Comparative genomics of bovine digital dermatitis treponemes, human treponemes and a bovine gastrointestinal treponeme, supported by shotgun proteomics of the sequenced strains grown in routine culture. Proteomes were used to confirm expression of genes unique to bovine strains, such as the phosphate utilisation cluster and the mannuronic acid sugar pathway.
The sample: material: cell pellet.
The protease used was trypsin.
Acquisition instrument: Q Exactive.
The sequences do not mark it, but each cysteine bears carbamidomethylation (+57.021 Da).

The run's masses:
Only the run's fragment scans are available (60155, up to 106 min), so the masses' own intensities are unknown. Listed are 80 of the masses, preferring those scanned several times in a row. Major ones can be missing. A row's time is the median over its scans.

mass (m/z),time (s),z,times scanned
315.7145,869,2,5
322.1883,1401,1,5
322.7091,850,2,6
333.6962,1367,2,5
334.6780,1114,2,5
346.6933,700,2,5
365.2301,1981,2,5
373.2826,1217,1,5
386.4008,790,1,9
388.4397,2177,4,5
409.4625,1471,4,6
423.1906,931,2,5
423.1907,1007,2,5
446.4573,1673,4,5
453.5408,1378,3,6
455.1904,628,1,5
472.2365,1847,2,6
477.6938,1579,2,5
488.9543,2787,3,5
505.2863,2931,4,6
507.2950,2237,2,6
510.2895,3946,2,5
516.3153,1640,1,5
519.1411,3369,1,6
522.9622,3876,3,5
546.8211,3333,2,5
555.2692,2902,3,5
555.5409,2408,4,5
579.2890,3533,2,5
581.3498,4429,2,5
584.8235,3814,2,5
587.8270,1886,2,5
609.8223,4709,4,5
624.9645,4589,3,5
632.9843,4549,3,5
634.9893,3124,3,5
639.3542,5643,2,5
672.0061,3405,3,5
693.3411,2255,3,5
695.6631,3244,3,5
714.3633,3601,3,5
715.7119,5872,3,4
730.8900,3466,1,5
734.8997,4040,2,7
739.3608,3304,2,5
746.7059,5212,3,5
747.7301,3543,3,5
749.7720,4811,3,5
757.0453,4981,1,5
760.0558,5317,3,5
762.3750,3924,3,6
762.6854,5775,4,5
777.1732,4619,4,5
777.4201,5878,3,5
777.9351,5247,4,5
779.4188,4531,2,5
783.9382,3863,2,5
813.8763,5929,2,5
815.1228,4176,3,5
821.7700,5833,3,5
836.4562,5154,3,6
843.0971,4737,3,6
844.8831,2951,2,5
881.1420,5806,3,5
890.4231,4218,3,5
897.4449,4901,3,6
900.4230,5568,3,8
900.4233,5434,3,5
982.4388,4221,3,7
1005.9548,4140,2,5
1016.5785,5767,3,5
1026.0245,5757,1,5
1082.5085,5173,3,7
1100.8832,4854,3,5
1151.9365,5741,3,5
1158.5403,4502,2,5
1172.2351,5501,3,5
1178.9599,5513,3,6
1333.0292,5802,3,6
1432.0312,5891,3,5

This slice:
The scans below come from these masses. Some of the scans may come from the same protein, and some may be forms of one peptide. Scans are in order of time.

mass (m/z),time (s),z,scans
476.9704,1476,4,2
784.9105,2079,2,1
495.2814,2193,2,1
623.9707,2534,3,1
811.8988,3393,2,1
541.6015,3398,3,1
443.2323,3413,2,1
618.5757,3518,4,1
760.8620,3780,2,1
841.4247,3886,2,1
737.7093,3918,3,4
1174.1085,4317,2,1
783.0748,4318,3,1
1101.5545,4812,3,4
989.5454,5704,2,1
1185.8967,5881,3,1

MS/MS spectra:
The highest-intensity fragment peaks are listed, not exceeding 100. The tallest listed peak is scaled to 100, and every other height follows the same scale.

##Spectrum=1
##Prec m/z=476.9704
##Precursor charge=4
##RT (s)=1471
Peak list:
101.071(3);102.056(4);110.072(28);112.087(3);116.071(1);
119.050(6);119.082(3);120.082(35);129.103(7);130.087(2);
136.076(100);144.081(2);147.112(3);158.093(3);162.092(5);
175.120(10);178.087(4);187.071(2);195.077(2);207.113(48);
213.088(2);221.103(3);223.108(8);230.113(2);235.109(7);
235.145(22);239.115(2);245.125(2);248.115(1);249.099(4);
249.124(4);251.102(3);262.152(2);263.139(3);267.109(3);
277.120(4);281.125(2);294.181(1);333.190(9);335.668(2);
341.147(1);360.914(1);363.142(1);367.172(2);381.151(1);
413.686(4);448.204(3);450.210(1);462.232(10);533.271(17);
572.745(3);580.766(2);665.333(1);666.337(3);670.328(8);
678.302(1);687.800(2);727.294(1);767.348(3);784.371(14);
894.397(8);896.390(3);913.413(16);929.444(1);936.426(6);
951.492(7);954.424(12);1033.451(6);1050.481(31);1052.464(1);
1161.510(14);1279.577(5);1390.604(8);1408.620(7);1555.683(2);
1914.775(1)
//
Best hit: VYSFETQHENHAEASR
Probability: 99%
Source protein: Uracil phosphoribosyltransferase (upp, A0A0B7GS01, Treponema phagedenis)
Annotation:
* 136.076 = imm(Y)
* 207.113 = int SF-CO
* 120.082 = imm(F)
* 1050.481 = y9
* 110.072 = imm(H)
* 235.145 = a2
* 533.271 = y5
* 913.413 = y8
* 784.371 = y7
* 1161.510 = y10-NH3
* 175.120 = y1
* 462.232 = y4
* 333.190 = y3
* 223.108 = y4-NH3(2+)
* 1390.604 = y12-H2O
* 894.397 = y15-H2O(2+)
* 670.328 = y6
* 1408.620 = y12
* 235.109 = int SF
* 1033.451 = y9-NH3
* 1279.577 = y11
* 277.120 = int FE
* 249.124 = int FE-CO
* 102.056 = imm(E)
* 249.099 = int HE-H2O
* 267.109 = int HE
* 158.093 = y1-NH3
* 112.087 = imm(R-NH3)
* 767.348 = y7-NH3
* 251.102 = int YS
* 101.071 = imm(Q)
* 263.139 = b2
* 448.204 = y8-H2O(2+)
* 896.390 = y8-NH3
* 1555.683 = y13
* 580.766 = y10-H2O(2+)
* 367.172 = int TQH
* 230.113 = int TQ
* 335.668 = y6(2+)
* 239.115 = int HE-CO
* 262.152 = y2
* 381.151 = int HEN
* 363.142 = int HEN-H2O

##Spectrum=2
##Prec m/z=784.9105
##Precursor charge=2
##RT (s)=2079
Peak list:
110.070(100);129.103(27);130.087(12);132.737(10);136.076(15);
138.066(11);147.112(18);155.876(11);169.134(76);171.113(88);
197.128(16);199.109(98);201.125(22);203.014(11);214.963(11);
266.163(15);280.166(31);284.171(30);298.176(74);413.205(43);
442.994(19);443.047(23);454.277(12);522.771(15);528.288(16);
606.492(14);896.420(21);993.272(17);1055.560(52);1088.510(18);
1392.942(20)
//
Best hit: TPVTDPVQNYAVHK
Probability: 90%
Source protein: Uracil phosphoribosyltransferase (upp, A0A0B7GS01, Treponema phagedenis)
Annotation:
* 110.070 = imm(H)
* 199.109 = b2
* 171.113 = a2
* 169.134 = int PV-CO
* 298.176 = b3
* 1055.560 = y9
* 413.205 = int PVTD
* 280.166 = b3-H2O
* 284.171 = y2
* 129.103 = y1-H2O
* 201.125 = int VT
* 147.112 = y1
* 197.128 = int PV
* 528.288 = y9(2+)
* 266.163 = y2-H2O
* 136.076 = imm(Y)
* 454.277 = y4
* 130.087 = y1-NH3

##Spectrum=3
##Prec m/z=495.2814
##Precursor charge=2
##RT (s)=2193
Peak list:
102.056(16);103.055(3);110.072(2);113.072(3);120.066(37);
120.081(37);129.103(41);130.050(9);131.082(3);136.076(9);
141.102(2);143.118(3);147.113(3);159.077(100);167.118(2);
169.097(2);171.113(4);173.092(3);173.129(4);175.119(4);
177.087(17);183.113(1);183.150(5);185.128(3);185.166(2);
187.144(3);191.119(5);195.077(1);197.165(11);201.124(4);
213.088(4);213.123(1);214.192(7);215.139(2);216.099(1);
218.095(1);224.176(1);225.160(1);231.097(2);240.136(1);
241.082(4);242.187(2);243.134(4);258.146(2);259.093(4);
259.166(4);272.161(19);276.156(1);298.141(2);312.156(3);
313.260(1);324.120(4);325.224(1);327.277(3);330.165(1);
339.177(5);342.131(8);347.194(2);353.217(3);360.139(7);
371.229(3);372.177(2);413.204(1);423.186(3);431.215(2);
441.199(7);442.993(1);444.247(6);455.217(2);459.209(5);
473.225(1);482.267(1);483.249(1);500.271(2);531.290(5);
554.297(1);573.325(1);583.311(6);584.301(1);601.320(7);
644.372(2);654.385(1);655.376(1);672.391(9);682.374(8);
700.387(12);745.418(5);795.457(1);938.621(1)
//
Best hit: KIEETVLGT
Probability: 99%
Source protein: Uracil phosphoribosyltransferase (upp, A0A0B7GS01, Treponema phagedenis)
Annotation:
* 159.077 = y2-H2O
* 120.066 = y1
* 272.161 = y3-H2O
* 177.087 = y2
* 102.056 = y1-H2O
* 700.387 = b6
* 672.391 = a6
* 682.374 = b6-H2O
* 342.131 = int EET-H2O
* 601.320 = b5
* 360.139 = int EET
* 214.192 = a2
* 583.311 = b5-H2O
* 459.209 = int EETV
* 171.113 = int LG
* 213.088 = int ET-H2O
* 243.134 = int IE
* 259.093 = int EE
* 241.082 = int EE-H2O
* 173.129 = int TV-CO
* 201.124 = int TV
* 312.156 = int ETV-H2O
* 353.217 = b3-H2O
* 371.229 = b3
* 143.118 = int LG-CO
* 215.139 = int IE-CO
* 231.097 = int ET
* 242.187 = b2
* 500.271 = b4
* 372.177 = int IEE
* 573.325 = a5
* 473.225 = int IEET
* 224.176 = b2-H2O
* 183.113 = int TV-H2O
* 795.457 = b7-H2O
* 483.249 = b4-NH3
* 225.160 = b2-NH3
* 330.165 = int ETV

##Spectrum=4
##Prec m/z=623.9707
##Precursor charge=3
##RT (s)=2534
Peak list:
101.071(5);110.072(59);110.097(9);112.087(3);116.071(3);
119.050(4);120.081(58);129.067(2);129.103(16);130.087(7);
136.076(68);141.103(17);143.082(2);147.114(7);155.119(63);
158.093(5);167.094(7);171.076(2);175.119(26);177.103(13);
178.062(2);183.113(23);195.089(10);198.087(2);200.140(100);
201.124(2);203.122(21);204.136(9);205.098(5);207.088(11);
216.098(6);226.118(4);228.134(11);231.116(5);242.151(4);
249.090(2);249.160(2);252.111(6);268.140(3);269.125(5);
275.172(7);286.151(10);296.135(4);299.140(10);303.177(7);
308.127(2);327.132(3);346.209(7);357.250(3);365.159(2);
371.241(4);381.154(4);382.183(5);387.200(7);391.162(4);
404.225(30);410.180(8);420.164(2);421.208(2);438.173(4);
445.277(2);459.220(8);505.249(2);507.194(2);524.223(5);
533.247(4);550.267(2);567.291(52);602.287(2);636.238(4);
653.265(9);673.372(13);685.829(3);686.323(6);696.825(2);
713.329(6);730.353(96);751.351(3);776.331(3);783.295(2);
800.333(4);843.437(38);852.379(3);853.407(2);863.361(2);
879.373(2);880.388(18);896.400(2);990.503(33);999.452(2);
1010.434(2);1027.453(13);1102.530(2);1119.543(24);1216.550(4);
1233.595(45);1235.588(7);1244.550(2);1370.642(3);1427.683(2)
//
Best hit: NINTGHNEFIYYTQR
Probability: 99%
Source protein: Uracil phosphoribosyltransferase (upp, A0A0B7GS01, Treponema phagedenis)
Annotation:
* 200.140 = a2
* 730.353 = y5
* 136.076 = imm(Y)
* 110.072 = imm(H)
* 120.081 = imm(F)
* 567.291 = y4
* 1233.595 = y9
* 843.437 = y6
* 990.503 = y7
* 404.225 = y3
* 175.119 = y1
* 1119.543 = y8
* 880.388 = b8
* 1027.453 = b9
* 228.134 = b2
* 195.089 = int GH
* 299.140 = int YY-CO
* 286.151 = y2-NH3
* 410.180 = int NTGH
* 387.200 = y3-NH3
* 167.094 = int GH-CO
* 303.177 = y2
* 216.098 = int NT
* 252.111 = int HN
* 713.329 = y5-NH3
* 158.093 = y1-NH3
* 101.071 = imm(Q)
* 296.135 = int TGH
* 381.154 = int HNE
* 391.162 = int NEF
* 438.173 = int GHNE
* 1216.550 = y9-NH3
* 1370.642 = y10
* 112.087 = imm(R-NH3)
* 327.132 = int YY
* 751.351 = b7
* 685.829 = y10(2+)
* 863.361 = b8-NH3
* 1427.683 = y11
* 198.087 = int NT-H2O
* 550.267 = y4-NH3
* 1010.434 = b9-NH3
* 1102.530 = y8-NH3

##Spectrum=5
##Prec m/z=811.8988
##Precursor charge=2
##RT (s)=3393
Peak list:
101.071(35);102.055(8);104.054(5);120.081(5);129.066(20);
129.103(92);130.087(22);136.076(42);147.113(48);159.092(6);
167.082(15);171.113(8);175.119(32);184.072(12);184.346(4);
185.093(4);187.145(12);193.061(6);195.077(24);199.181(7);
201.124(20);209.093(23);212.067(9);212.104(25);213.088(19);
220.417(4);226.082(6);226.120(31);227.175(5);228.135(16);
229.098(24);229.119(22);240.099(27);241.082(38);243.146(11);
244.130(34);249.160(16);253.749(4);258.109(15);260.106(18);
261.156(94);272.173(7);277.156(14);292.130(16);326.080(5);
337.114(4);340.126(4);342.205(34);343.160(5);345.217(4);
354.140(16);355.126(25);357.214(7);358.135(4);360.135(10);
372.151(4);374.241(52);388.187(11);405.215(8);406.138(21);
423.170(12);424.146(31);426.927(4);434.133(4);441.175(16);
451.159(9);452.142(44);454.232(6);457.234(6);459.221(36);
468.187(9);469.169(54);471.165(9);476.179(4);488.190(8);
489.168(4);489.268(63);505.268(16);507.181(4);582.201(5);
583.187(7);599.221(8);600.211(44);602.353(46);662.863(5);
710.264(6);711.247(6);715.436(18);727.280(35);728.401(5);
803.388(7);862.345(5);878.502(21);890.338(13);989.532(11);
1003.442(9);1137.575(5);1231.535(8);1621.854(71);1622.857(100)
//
Best hit: QENNMQYILDLNK
Probability: 99%
Source protein: Uracil phosphoribosyltransferase (upp, A0A0B7GS01, Treponema phagedenis)
Annotation:
* 261.156 = y2
* 129.103 = y1-H2O
* 489.268 = y4
* 469.169 = b4-NH3
* 374.241 = y3
* 147.113 = y1
* 602.353 = y5
* 600.211 = b5-NH3
* 136.076 = imm(Y)
* 241.082 = b2-NH3
* 101.071 = a1
* 727.280 = b6-H2O
* 342.205 = int ILD
* 244.130 = y2-NH3
* 240.099 = b2-H2O
* 355.126 = b3-NH3
* 229.119 = int LD
* 130.087 = y1-NH3
* 878.502 = y7
* 201.124 = int LD-CO
* 715.436 = y6
* 260.106 = int MQ
* 354.140 = b3-H2O
* 505.268 = int YILD
* 228.135 = int LN
* 249.160 = int YI-CO
* 292.130 = int QY
* 258.109 = b2
* 277.156 = int YI
* 423.170 = int MQY
* 989.532 = y8-NH3
* 243.146 = y2-H2O
* 360.135 = int NNM
* 468.187 = b4-H2O
* 1231.535 = b10-H2O
* 405.215 = int QYI
* 488.190 = int NNMQ
* 102.055 = imm(E)
* 599.221 = b5-H2O
* 199.181 = int IL-CO
* 357.214 = y3-NH3
* 803.388 = parent-NH3(2+)
* 104.054 = imm(M)
* 343.160 = int DLN
* 227.175 = int IL
* 372.151 = b3
* 340.126 = int ENN-H2O
* 358.135 = int ENN

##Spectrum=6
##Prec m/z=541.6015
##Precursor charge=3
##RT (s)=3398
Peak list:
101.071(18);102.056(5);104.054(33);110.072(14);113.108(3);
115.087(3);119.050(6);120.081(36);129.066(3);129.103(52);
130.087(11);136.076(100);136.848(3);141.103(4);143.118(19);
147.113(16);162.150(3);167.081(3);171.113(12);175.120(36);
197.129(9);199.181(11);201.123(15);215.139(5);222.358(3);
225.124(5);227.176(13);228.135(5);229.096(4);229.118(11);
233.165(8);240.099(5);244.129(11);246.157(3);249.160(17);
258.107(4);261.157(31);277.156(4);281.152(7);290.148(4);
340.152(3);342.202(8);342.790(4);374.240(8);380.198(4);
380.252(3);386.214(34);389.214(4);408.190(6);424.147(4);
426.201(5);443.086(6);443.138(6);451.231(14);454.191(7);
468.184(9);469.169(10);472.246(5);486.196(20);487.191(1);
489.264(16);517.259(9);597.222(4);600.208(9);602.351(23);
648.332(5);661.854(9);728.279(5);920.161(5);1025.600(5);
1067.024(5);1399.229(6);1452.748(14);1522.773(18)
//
The same neutral mass as scan 5, at another charge and at about the same time. Shared peaks include that scan's b2, y1, y2, y3, y4 and y5.
Best hit: QENNMQYILDLNK
Probability: 99%
Source protein: Uracil phosphoribosyltransferase (upp, A0A0B7GS01, Treponema phagedenis)
Annotation:
* 136.076 = imm(Y)
* 129.103 = y1-H2O
* 104.054 = imm(M)
* 261.157 = y2
* 602.351 = y5
* 486.196 = b4
* 101.071 = a1
* 147.113 = y1
* 489.264 = y4
* 130.087 = y1-NH3
* 244.129 = y2-NH3
* 469.169 = b4-NH3
* 600.208 = b5-NH3
* 468.184 = b4-H2O
* 342.202 = int ILD
* 374.240 = y3
* 472.246 = y4-NH3
* 102.056 = imm(E)
* 240.099 = b2-H2O
* 258.107 = b2

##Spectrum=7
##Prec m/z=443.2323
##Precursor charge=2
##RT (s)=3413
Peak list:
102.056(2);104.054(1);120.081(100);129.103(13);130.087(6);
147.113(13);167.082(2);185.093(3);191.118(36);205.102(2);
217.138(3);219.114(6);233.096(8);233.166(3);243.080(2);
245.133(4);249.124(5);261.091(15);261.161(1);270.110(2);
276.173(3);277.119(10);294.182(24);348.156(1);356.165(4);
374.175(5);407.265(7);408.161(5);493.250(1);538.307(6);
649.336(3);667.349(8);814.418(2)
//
Best hit: AFEMLFK
Probability: 99%
Source protein: Uracil phosphoribosyltransferase (upp, A0A0B7GS01, Treponema phagedenis)
Annotation:
* 120.081 = imm(F)
* 191.118 = a2
* 294.182 = y2
* 261.091 = int EM
* 147.113 = y1
* 129.103 = y1-H2O
* 277.119 = int FE
* 233.096 = int EM-CO
* 667.349 = y5
* 407.265 = y3
* 130.087 = y1-NH3
* 219.114 = b2
* 538.307 = y4
* 374.175 = int EML
* 249.124 = int FE-CO
* 408.161 = int FEM
* 245.133 = int ML
* 356.165 = int EML-H2O
* 233.166 = int LF-CO
* 217.138 = int ML-CO
* 276.173 = y2-H2O
* 649.336 = y5-H2O
* 814.418 = y6
* 243.080 = int EM-H2O
* 102.056 = imm(E)
* 348.156 = b3
* 104.054 = imm(M)
* 261.161 = int LF

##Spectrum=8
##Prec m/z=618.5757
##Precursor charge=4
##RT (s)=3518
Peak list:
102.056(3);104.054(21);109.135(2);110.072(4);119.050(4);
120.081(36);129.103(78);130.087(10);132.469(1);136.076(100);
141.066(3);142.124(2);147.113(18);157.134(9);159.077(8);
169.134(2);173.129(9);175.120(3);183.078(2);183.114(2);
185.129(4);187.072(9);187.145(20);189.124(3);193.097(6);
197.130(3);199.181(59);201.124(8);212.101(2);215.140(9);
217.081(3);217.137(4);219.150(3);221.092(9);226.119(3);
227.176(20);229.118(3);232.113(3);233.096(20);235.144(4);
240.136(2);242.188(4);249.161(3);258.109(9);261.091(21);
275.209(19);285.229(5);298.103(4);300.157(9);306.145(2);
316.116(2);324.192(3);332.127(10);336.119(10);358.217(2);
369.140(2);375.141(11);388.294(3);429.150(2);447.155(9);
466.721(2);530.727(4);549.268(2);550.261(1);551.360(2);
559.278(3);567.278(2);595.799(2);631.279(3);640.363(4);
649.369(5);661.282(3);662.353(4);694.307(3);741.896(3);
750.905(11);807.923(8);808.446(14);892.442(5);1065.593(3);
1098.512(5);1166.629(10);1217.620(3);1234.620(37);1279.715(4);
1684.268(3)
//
Best hit: LIMEADALDGYLTEKDAAYLKK
Probability: 99%
Source protein: Uracil phosphoribosyltransferase (upp, A0A0B7GS01, Treponema phagedenis)
Annotation:
* 136.076 = imm(Y)
* 129.103 = y1-H2O
* 199.181 = a2
* 104.054 = imm(M)
* 227.176 = b2
* 275.209 = y2
* 147.113 = y1
* 808.446 = y7
* 130.087 = y1-NH3
* 336.119 = int DGY
* 1166.629 = y10
* 332.127 = int MEA
* 300.157 = int DAL
* 258.109 = int ADA
* 447.155 = int MEAD
* 807.923 = y14(2+)
* 1279.715 = y11
* 640.363 = y11(2+)
* 662.353 = y18(3+)
* 298.103 = int EAD-H2O
* 388.294 = y3
* 1065.593 = y9
* 102.056 = imm(E)
* 741.896 = y13-NH3(2+)
* 306.145 = int AAY
* 358.217 = b3
* 551.360 = y4
* 316.116 = int EAD

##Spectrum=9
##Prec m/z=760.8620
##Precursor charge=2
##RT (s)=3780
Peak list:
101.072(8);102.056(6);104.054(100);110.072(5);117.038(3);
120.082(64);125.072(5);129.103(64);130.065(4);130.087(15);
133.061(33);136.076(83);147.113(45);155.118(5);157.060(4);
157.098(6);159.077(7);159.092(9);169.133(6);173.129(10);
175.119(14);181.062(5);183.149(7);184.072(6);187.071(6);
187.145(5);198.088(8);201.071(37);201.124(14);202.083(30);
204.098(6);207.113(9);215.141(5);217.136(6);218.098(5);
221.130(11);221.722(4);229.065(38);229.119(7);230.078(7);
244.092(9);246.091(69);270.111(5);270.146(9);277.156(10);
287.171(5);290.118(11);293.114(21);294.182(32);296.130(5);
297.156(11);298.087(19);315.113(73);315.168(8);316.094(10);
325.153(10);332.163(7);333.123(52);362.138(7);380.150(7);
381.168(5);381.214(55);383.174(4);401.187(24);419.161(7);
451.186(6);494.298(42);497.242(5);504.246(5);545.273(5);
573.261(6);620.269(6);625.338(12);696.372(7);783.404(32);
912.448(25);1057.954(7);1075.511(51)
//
Best hit: MNSLYESAMLSFK
Probability: 99%
Source protein: Uracil phosphoribosyltransferase (upp, A0A0B7GS01, Treponema phagedenis)
Annotation:
* 104.054 = imm(M)
* 136.076 = imm(Y)
* 315.113 = b3-H2O
* 246.091 = b2
* 120.082 = imm(F)
* 129.103 = y1-H2O
* 381.214 = y3
* 333.123 = b3
* 1075.511 = y9
* 147.113 = y1
* 494.298 = y4
* 229.065 = b2-NH3
* 294.182 = y2
* 783.404 = y7
* 202.083 = int NS
* 912.448 = y8
* 293.114 = int YE
* 130.087 = y1-NH3
* 201.124 = int SL
* 625.338 = y5
* 297.156 = int NSL-H2O
* 290.118 = int SAM
* 173.129 = int SL-CO
* 316.094 = b3-NH3
* 277.156 = y2-NH3
* 315.168 = int NSL
* 159.077 = int SA
* 332.163 = int MLS
* 696.372 = y6
* 419.161 = int ESAM
* 184.072 = int NS-H2O
* 451.186 = int YESA
* 102.056 = imm(E)
* 218.098 = a2

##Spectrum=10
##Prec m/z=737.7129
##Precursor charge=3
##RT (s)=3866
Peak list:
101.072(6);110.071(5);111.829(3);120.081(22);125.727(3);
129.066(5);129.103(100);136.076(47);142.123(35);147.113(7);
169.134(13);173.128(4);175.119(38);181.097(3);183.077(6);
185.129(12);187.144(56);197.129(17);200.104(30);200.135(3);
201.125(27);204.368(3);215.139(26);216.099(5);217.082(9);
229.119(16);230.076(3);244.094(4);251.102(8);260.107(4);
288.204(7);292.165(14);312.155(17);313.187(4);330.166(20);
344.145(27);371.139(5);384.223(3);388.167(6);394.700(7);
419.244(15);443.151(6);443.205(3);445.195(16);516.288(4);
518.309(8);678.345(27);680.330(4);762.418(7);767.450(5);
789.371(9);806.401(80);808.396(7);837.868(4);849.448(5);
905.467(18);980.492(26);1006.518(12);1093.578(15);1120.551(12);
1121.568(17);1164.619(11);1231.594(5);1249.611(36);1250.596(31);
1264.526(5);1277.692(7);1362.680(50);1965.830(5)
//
Best hit: ITDIDYKIENTVQCVMLR
Probability: 99%
Source protein: Uracil phosphoribosyltransferase (upp, A0A0B7GS01, Treponema phagedenis)
Annotation:
* 806.401 = y6
* 187.144 = a2
* 1362.680 = y11
* 136.076 = imm(Y)
* 175.119 = y1
* 1249.611 = y10
* 344.145 = int DID
* 201.125 = int TV
* 678.345 = y5
* 215.139 = b2
* 330.166 = b3
* 905.467 = y7
* 197.129 = b2-H2O
* 312.155 = b3-H2O
* 229.119 = int DI
* 445.195 = int TDID
* 419.244 = y3
* 292.165 = int YK
* 1120.551 = y9
* 1006.518 = y8
* 217.082 = int TD
* 789.371 = y6-NH3
* 518.309 = y4
* 288.204 = y2
* 388.167 = int VQC
* 101.072 = imm(Q)
* 849.448 = b7
* 216.099 = int NT
* 1231.594 = y10-H2O
* 260.107 = int CV
* 173.128 = int TV-CO
* 244.094 = int EN

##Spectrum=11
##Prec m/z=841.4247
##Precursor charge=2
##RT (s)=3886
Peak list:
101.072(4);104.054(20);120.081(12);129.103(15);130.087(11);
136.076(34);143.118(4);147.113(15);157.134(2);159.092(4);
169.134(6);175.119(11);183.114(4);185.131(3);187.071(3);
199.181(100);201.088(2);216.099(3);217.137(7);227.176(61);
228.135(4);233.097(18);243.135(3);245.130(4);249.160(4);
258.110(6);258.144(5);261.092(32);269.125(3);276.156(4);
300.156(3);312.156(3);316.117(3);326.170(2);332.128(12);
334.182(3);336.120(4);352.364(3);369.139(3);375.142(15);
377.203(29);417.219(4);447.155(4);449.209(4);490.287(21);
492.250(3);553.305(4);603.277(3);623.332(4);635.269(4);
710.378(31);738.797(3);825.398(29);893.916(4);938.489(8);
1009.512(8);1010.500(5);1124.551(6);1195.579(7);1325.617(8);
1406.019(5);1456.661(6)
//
Against scan 8, the neutral mass is about 789.44 Da lighter. Shared peaks include that scan's b2 and y1. Shifted by that mass: scan 8's y9 to 276.156 (y2 here), y11 to 490.287 (y4 here).
Best hit: LIMEADALDGYLTEK
Probability: 99%
Source protein: Uracil phosphoribosyltransferase (upp, A0A0B7GS01, Treponema phagedenis)
Annotation:
* 199.181 = a2
* 227.176 = b2
* 136.076 = imm(Y)
* 261.092 = int ME
* 710.378 = y6
* 377.203 = y3
* 825.398 = y7
* 490.287 = y4
* 104.054 = imm(M)
* 233.097 = int ME-CO
* 129.103 = y1-H2O
* 147.113 = y1
* 332.128 = int MEA
* 130.087 = y1-NH3
* 1009.512 = y9
* 938.489 = y8
* 1195.579 = y11
* 217.137 = int IM-CO
* 258.110 = int ADA
* 1124.551 = y10
* 258.144 = y2-H2O
* 336.120 = int DGY
* 447.155 = int MEAD
* 245.130 = int IM
* 276.156 = y2
* 300.156 = int DAL
* 185.131 = int AL
* 316.117 = int EAD
* 187.071 = int AD
* 157.134 = int AL-CO
* 201.088 = int EA

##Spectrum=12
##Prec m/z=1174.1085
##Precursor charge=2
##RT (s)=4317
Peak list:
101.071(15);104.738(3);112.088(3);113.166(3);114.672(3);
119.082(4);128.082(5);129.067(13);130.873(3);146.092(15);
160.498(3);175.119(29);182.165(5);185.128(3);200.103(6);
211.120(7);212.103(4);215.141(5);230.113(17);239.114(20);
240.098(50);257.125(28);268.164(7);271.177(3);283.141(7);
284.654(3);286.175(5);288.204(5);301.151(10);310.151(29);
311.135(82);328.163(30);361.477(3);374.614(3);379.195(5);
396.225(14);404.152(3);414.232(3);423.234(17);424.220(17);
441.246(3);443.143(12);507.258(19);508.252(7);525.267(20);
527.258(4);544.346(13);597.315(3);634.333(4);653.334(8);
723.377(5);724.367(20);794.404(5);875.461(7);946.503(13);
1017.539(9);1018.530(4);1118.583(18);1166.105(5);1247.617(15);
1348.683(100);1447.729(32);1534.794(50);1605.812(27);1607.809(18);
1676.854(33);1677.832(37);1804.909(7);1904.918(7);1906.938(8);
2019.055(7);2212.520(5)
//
Best hit: QQALTQAASVTETASTVEEIIR picked at isotope +1
Probability: 90%
Source protein: Methyl-accepting chemotaxis protein (TPE_1408, S5ZZV9, Treponema pedis)
Annotation:
* 1348.683 = y12
* 311.135 = b3-NH3
* 1534.794 = y14
* 240.098 = b2-NH3
* 1676.854 = y16
* 328.163 = b3
* 310.151 = b3-H2O
* 175.119 = y1
* 257.125 = b2
* 1605.812 = y15
* 724.367 = b7-NH3
* 239.114 = b2-H2O
* 525.267 = b5-NH3
* 424.220 = b4-NH3
* 423.234 = b4-H2O
* 230.113 = int TQ
* 101.071 = a1
* 946.503 = y8
* 301.151 = int TQA
* 1017.539 = y9
* 653.334 = b6-NH3
* 1804.909 = y17
* 283.141 = int TQA-H2O
* 2019.055 = y19
* 268.164 = int ALT-H2O
* 200.103 = int QA
* 288.204 = y2
* 794.404 = b8-H2O
* 286.175 = int ALT
* 723.377 = b7-H2O
* 212.103 = int TQ-H2O
* 185.128 = int AL
* 441.246 = b4
* 414.232 = int QALT
* 271.177 = y2-NH3
* 112.088 = imm(R-NH3)

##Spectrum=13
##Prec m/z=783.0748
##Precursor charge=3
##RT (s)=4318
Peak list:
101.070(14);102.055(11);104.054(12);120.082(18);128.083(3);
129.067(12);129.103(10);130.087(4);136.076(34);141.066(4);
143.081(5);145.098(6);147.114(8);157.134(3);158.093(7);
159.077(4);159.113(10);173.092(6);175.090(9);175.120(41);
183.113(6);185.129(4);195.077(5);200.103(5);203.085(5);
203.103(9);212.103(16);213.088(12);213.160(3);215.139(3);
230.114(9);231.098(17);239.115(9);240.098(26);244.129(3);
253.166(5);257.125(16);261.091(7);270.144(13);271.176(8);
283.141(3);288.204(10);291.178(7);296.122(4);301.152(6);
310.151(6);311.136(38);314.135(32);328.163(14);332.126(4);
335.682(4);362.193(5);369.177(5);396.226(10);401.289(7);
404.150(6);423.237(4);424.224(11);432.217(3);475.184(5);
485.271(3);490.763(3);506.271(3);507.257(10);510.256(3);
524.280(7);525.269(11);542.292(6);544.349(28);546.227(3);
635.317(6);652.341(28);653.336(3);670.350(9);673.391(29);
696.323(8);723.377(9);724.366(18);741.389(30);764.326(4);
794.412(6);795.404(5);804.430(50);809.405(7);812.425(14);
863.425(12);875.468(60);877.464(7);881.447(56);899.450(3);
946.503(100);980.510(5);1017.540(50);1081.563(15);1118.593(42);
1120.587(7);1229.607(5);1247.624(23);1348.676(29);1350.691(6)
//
Best hit: QQALTQAASVTETASTVEEIIR picked at isotope +1
Probability: 85%
Source protein: Methyl-accepting chemotaxis protein (TPE_1408, S5ZZV9, Treponema pedis)
Annotation:
* 946.503 = y8
* 881.447 = b9-H2O
* 1017.540 = y9
* 1118.593 = y10
* 175.120 = y1
* 311.136 = b3-NH3
* 741.389 = b7
* 1348.676 = y12
* 652.341 = b6-H2O
* 240.098 = b2-NH3
* 1247.624 = y11
* 724.366 = b7-NH3
* 231.098 = int TE
* 257.125 = b2
* 212.103 = int TQ-H2O
* 1081.563 = b11-H2O
* 328.163 = b3
* 812.425 = b8
* 101.070 = a1
* 213.088 = int TE-H2O
* 102.055 = imm(E)
* 525.269 = b5-NH3
* 424.224 = b4-NH3
* 288.204 = y2
* 723.377 = b7-H2O
* 670.350 = b6
* 230.114 = int TQ
* 239.115 = b2-H2O
* 203.103 = int TE-CO
* 271.176 = y2-NH3
* 524.280 = b5-H2O
* 158.093 = y1-NH3
* 401.289 = y3
* 173.092 = int TA
* 310.151 = b3-H2O
* 145.098 = int TA-CO
* 542.292 = b5
* 794.412 = b8-H2O
* 301.152 = int TQA
* 980.510 = b10-H2O
* 795.404 = b8-NH3
* 143.081 = int AA
* 200.103 = int QA
* 159.077 = int AS
* 141.066 = int AS-H2O
* 185.129 = int AL
* 423.237 = b4-H2O
* 283.141 = int TQA-H2O
* 653.336 = b6-NH3
* 215.139 = int LT
* 899.450 = b9
* 157.134 = int AL-CO

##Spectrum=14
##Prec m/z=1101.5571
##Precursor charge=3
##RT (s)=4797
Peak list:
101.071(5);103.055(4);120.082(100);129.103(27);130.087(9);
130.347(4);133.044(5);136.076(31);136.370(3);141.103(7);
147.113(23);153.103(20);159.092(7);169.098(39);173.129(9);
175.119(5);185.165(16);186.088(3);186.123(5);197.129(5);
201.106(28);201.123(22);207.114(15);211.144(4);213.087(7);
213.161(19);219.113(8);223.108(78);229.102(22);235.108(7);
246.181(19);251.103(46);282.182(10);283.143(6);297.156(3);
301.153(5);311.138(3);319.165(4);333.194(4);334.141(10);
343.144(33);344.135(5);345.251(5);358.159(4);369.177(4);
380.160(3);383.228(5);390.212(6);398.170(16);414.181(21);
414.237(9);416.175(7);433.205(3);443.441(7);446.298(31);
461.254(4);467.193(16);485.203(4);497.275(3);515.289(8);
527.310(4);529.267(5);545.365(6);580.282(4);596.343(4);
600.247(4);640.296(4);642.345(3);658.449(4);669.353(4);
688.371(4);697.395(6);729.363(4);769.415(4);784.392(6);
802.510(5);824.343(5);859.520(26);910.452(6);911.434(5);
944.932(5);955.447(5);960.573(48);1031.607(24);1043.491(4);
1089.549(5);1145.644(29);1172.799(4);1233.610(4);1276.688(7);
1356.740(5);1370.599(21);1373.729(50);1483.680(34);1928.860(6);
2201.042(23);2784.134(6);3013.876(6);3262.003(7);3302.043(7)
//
Best hit: SYFSLEDLDGKDLIFADPMNATGGSLVTVVK
Probability: 99%
Source protein: Uracil phosphoribosyltransferase (upp, A0A0B7GS01, Treponema phagedenis)
Annotation:
* 120.082 = imm(F)
* 223.108 = a2
* 1373.729 = y14
* 960.573 = y10
* 251.103 = b2
* 1483.680 = b13
* 343.144 = int PMN
* 446.298 = y4
* 136.076 = imm(Y)
* 1145.644 = y12
* 201.106 = int PM-CO
* 129.103 = y1-H2O
* 859.520 = y9
* 1031.607 = y11
* 147.113 = y1
* 201.123 = int SL
* 229.102 = int PM
* 1370.599 = b12
* 414.181 = int PMNA
* 213.161 = int LV
* 246.181 = y2
* 467.193 = b4-H2O
* 185.165 = int LV-CO
* 398.170 = b3
* 207.114 = int FS-CO
* 334.141 = int FAD
* 414.237 = int LDGK
* 173.129 = y3(2+)
* 130.087 = y1-NH3
* 219.113 = int FA
* 213.087 = int DP
* 416.175 = int DGKD
* 1276.688 = y13
* 235.108 = int FS
* 283.143 = int YF-CO
* 545.365 = y5
* 824.343 = b7-H2O
* 1356.740 = y14-NH3
* 301.153 = int DGK
* 186.123 = int GK
* 802.510 = y8
* 955.447 = b8
* 345.251 = y3
* 358.159 = int LED
* 580.282 = b5-H2O
* 485.203 = b4
* 658.449 = y6
* 380.160 = b3-H2O
* 186.088 = int NA
* 311.138 = int YF

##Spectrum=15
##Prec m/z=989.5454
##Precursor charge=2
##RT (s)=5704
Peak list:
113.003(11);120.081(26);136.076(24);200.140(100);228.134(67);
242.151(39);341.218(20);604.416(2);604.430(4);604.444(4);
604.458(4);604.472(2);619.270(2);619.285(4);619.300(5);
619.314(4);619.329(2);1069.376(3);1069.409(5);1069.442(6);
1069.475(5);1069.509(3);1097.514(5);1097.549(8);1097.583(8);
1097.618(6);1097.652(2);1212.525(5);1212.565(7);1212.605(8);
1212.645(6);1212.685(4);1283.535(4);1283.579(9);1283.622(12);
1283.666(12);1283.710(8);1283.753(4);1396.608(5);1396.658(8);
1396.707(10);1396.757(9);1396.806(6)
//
Best hit: NIIQLLADYGANIAGLYR
Probability: 90%
Source protein: Uracil phosphoribosyltransferase (upp, A0A0B7GS01, Treponema phagedenis)
Annotation:
* 200.140 = a2
* 228.134 = b2
* 242.151 = int IQ
* 136.076 = imm(Y)
* 341.218 = b3
* 1283.622 = y12
* 1396.707 = y13
* 1097.583 = y10
* 1212.605 = y11

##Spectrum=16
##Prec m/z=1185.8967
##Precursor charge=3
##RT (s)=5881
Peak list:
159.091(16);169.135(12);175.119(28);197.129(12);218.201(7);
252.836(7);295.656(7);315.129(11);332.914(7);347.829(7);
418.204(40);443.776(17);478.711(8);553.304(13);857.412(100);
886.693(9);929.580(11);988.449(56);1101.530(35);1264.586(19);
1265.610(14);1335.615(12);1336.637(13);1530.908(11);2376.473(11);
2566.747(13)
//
Best hit: ALDNCTIYTLWMDPVLNEAAYIMPGLGDAGDR
Probability: 60%
Source protein: Uracil phosphoribosyltransferase (upp, A0A0B7GS01, Treponema phagedenis), if the peptide is right
Annotation:
* 857.412 = y9
* 988.449 = y10
* 418.204 = y4
* 1101.530 = y11
* 175.119 = y1
* 1264.586 = y12
* 159.091 = imm(W)
* 197.129 = int PV
* 1335.615 = y13
* 169.135 = int PV-CO
* 315.129 = int NEA

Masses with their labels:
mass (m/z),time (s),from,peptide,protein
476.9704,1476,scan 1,VYSFETQHENHAEASR,upp
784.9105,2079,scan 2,TPVTDPVQNYAVHK,upp
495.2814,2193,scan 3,KIEETVLGT,upp
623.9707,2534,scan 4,NINTGHNEFIYYTQR,upp
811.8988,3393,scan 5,QENNMQYILDLNK,upp
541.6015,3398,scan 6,QENNMQYILDLNK,upp
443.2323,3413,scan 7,AFEMLFK,upp
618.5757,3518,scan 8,LIMEADALDGYLTEKDAAYLKK,upp
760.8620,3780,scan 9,MNSLYESAMLSFK,upp
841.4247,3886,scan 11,LIMEADALDGYLTEK,upp
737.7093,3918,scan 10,ITDIDYKIENTVQCVMLR,upp
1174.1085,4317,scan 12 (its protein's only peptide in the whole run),QQALTQAASVTETASTVEEIIR picked at isotope +1,Methyl-accepting chemotaxis protein (S5ZZV9) (rests on one peptide)
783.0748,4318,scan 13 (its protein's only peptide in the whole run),QQALTQAASVTETASTVEEIIR picked at isotope +1,Methyl-accepting chemotaxis protein (S5ZZV9) (rests on one peptide)
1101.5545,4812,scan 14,SYFSLEDLDGKDLIFADPMNATGGSLVTVVK,upp
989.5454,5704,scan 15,NIIQLLADYGANIAGLYR,upp
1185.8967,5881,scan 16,ALDNCTIYTLWMDPVLNEAAYIMPGLGDAGDR (uncertain),"upp, if the peptide is right"

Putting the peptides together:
- Scans 1, 2, 3, 4, 5, 6, 7, 8, 9, 10, 11, 14 and 15: 12 peptides of Uracil phosphoribosyltransferase (upp, A0A0B7GS01, Treponema phagedenis). These scans cover residues 8-42, 79-94, 101-122, 140-171, 208-251, 324-341 and 346-354 of its 354 residues. Scan 16 may belong here too.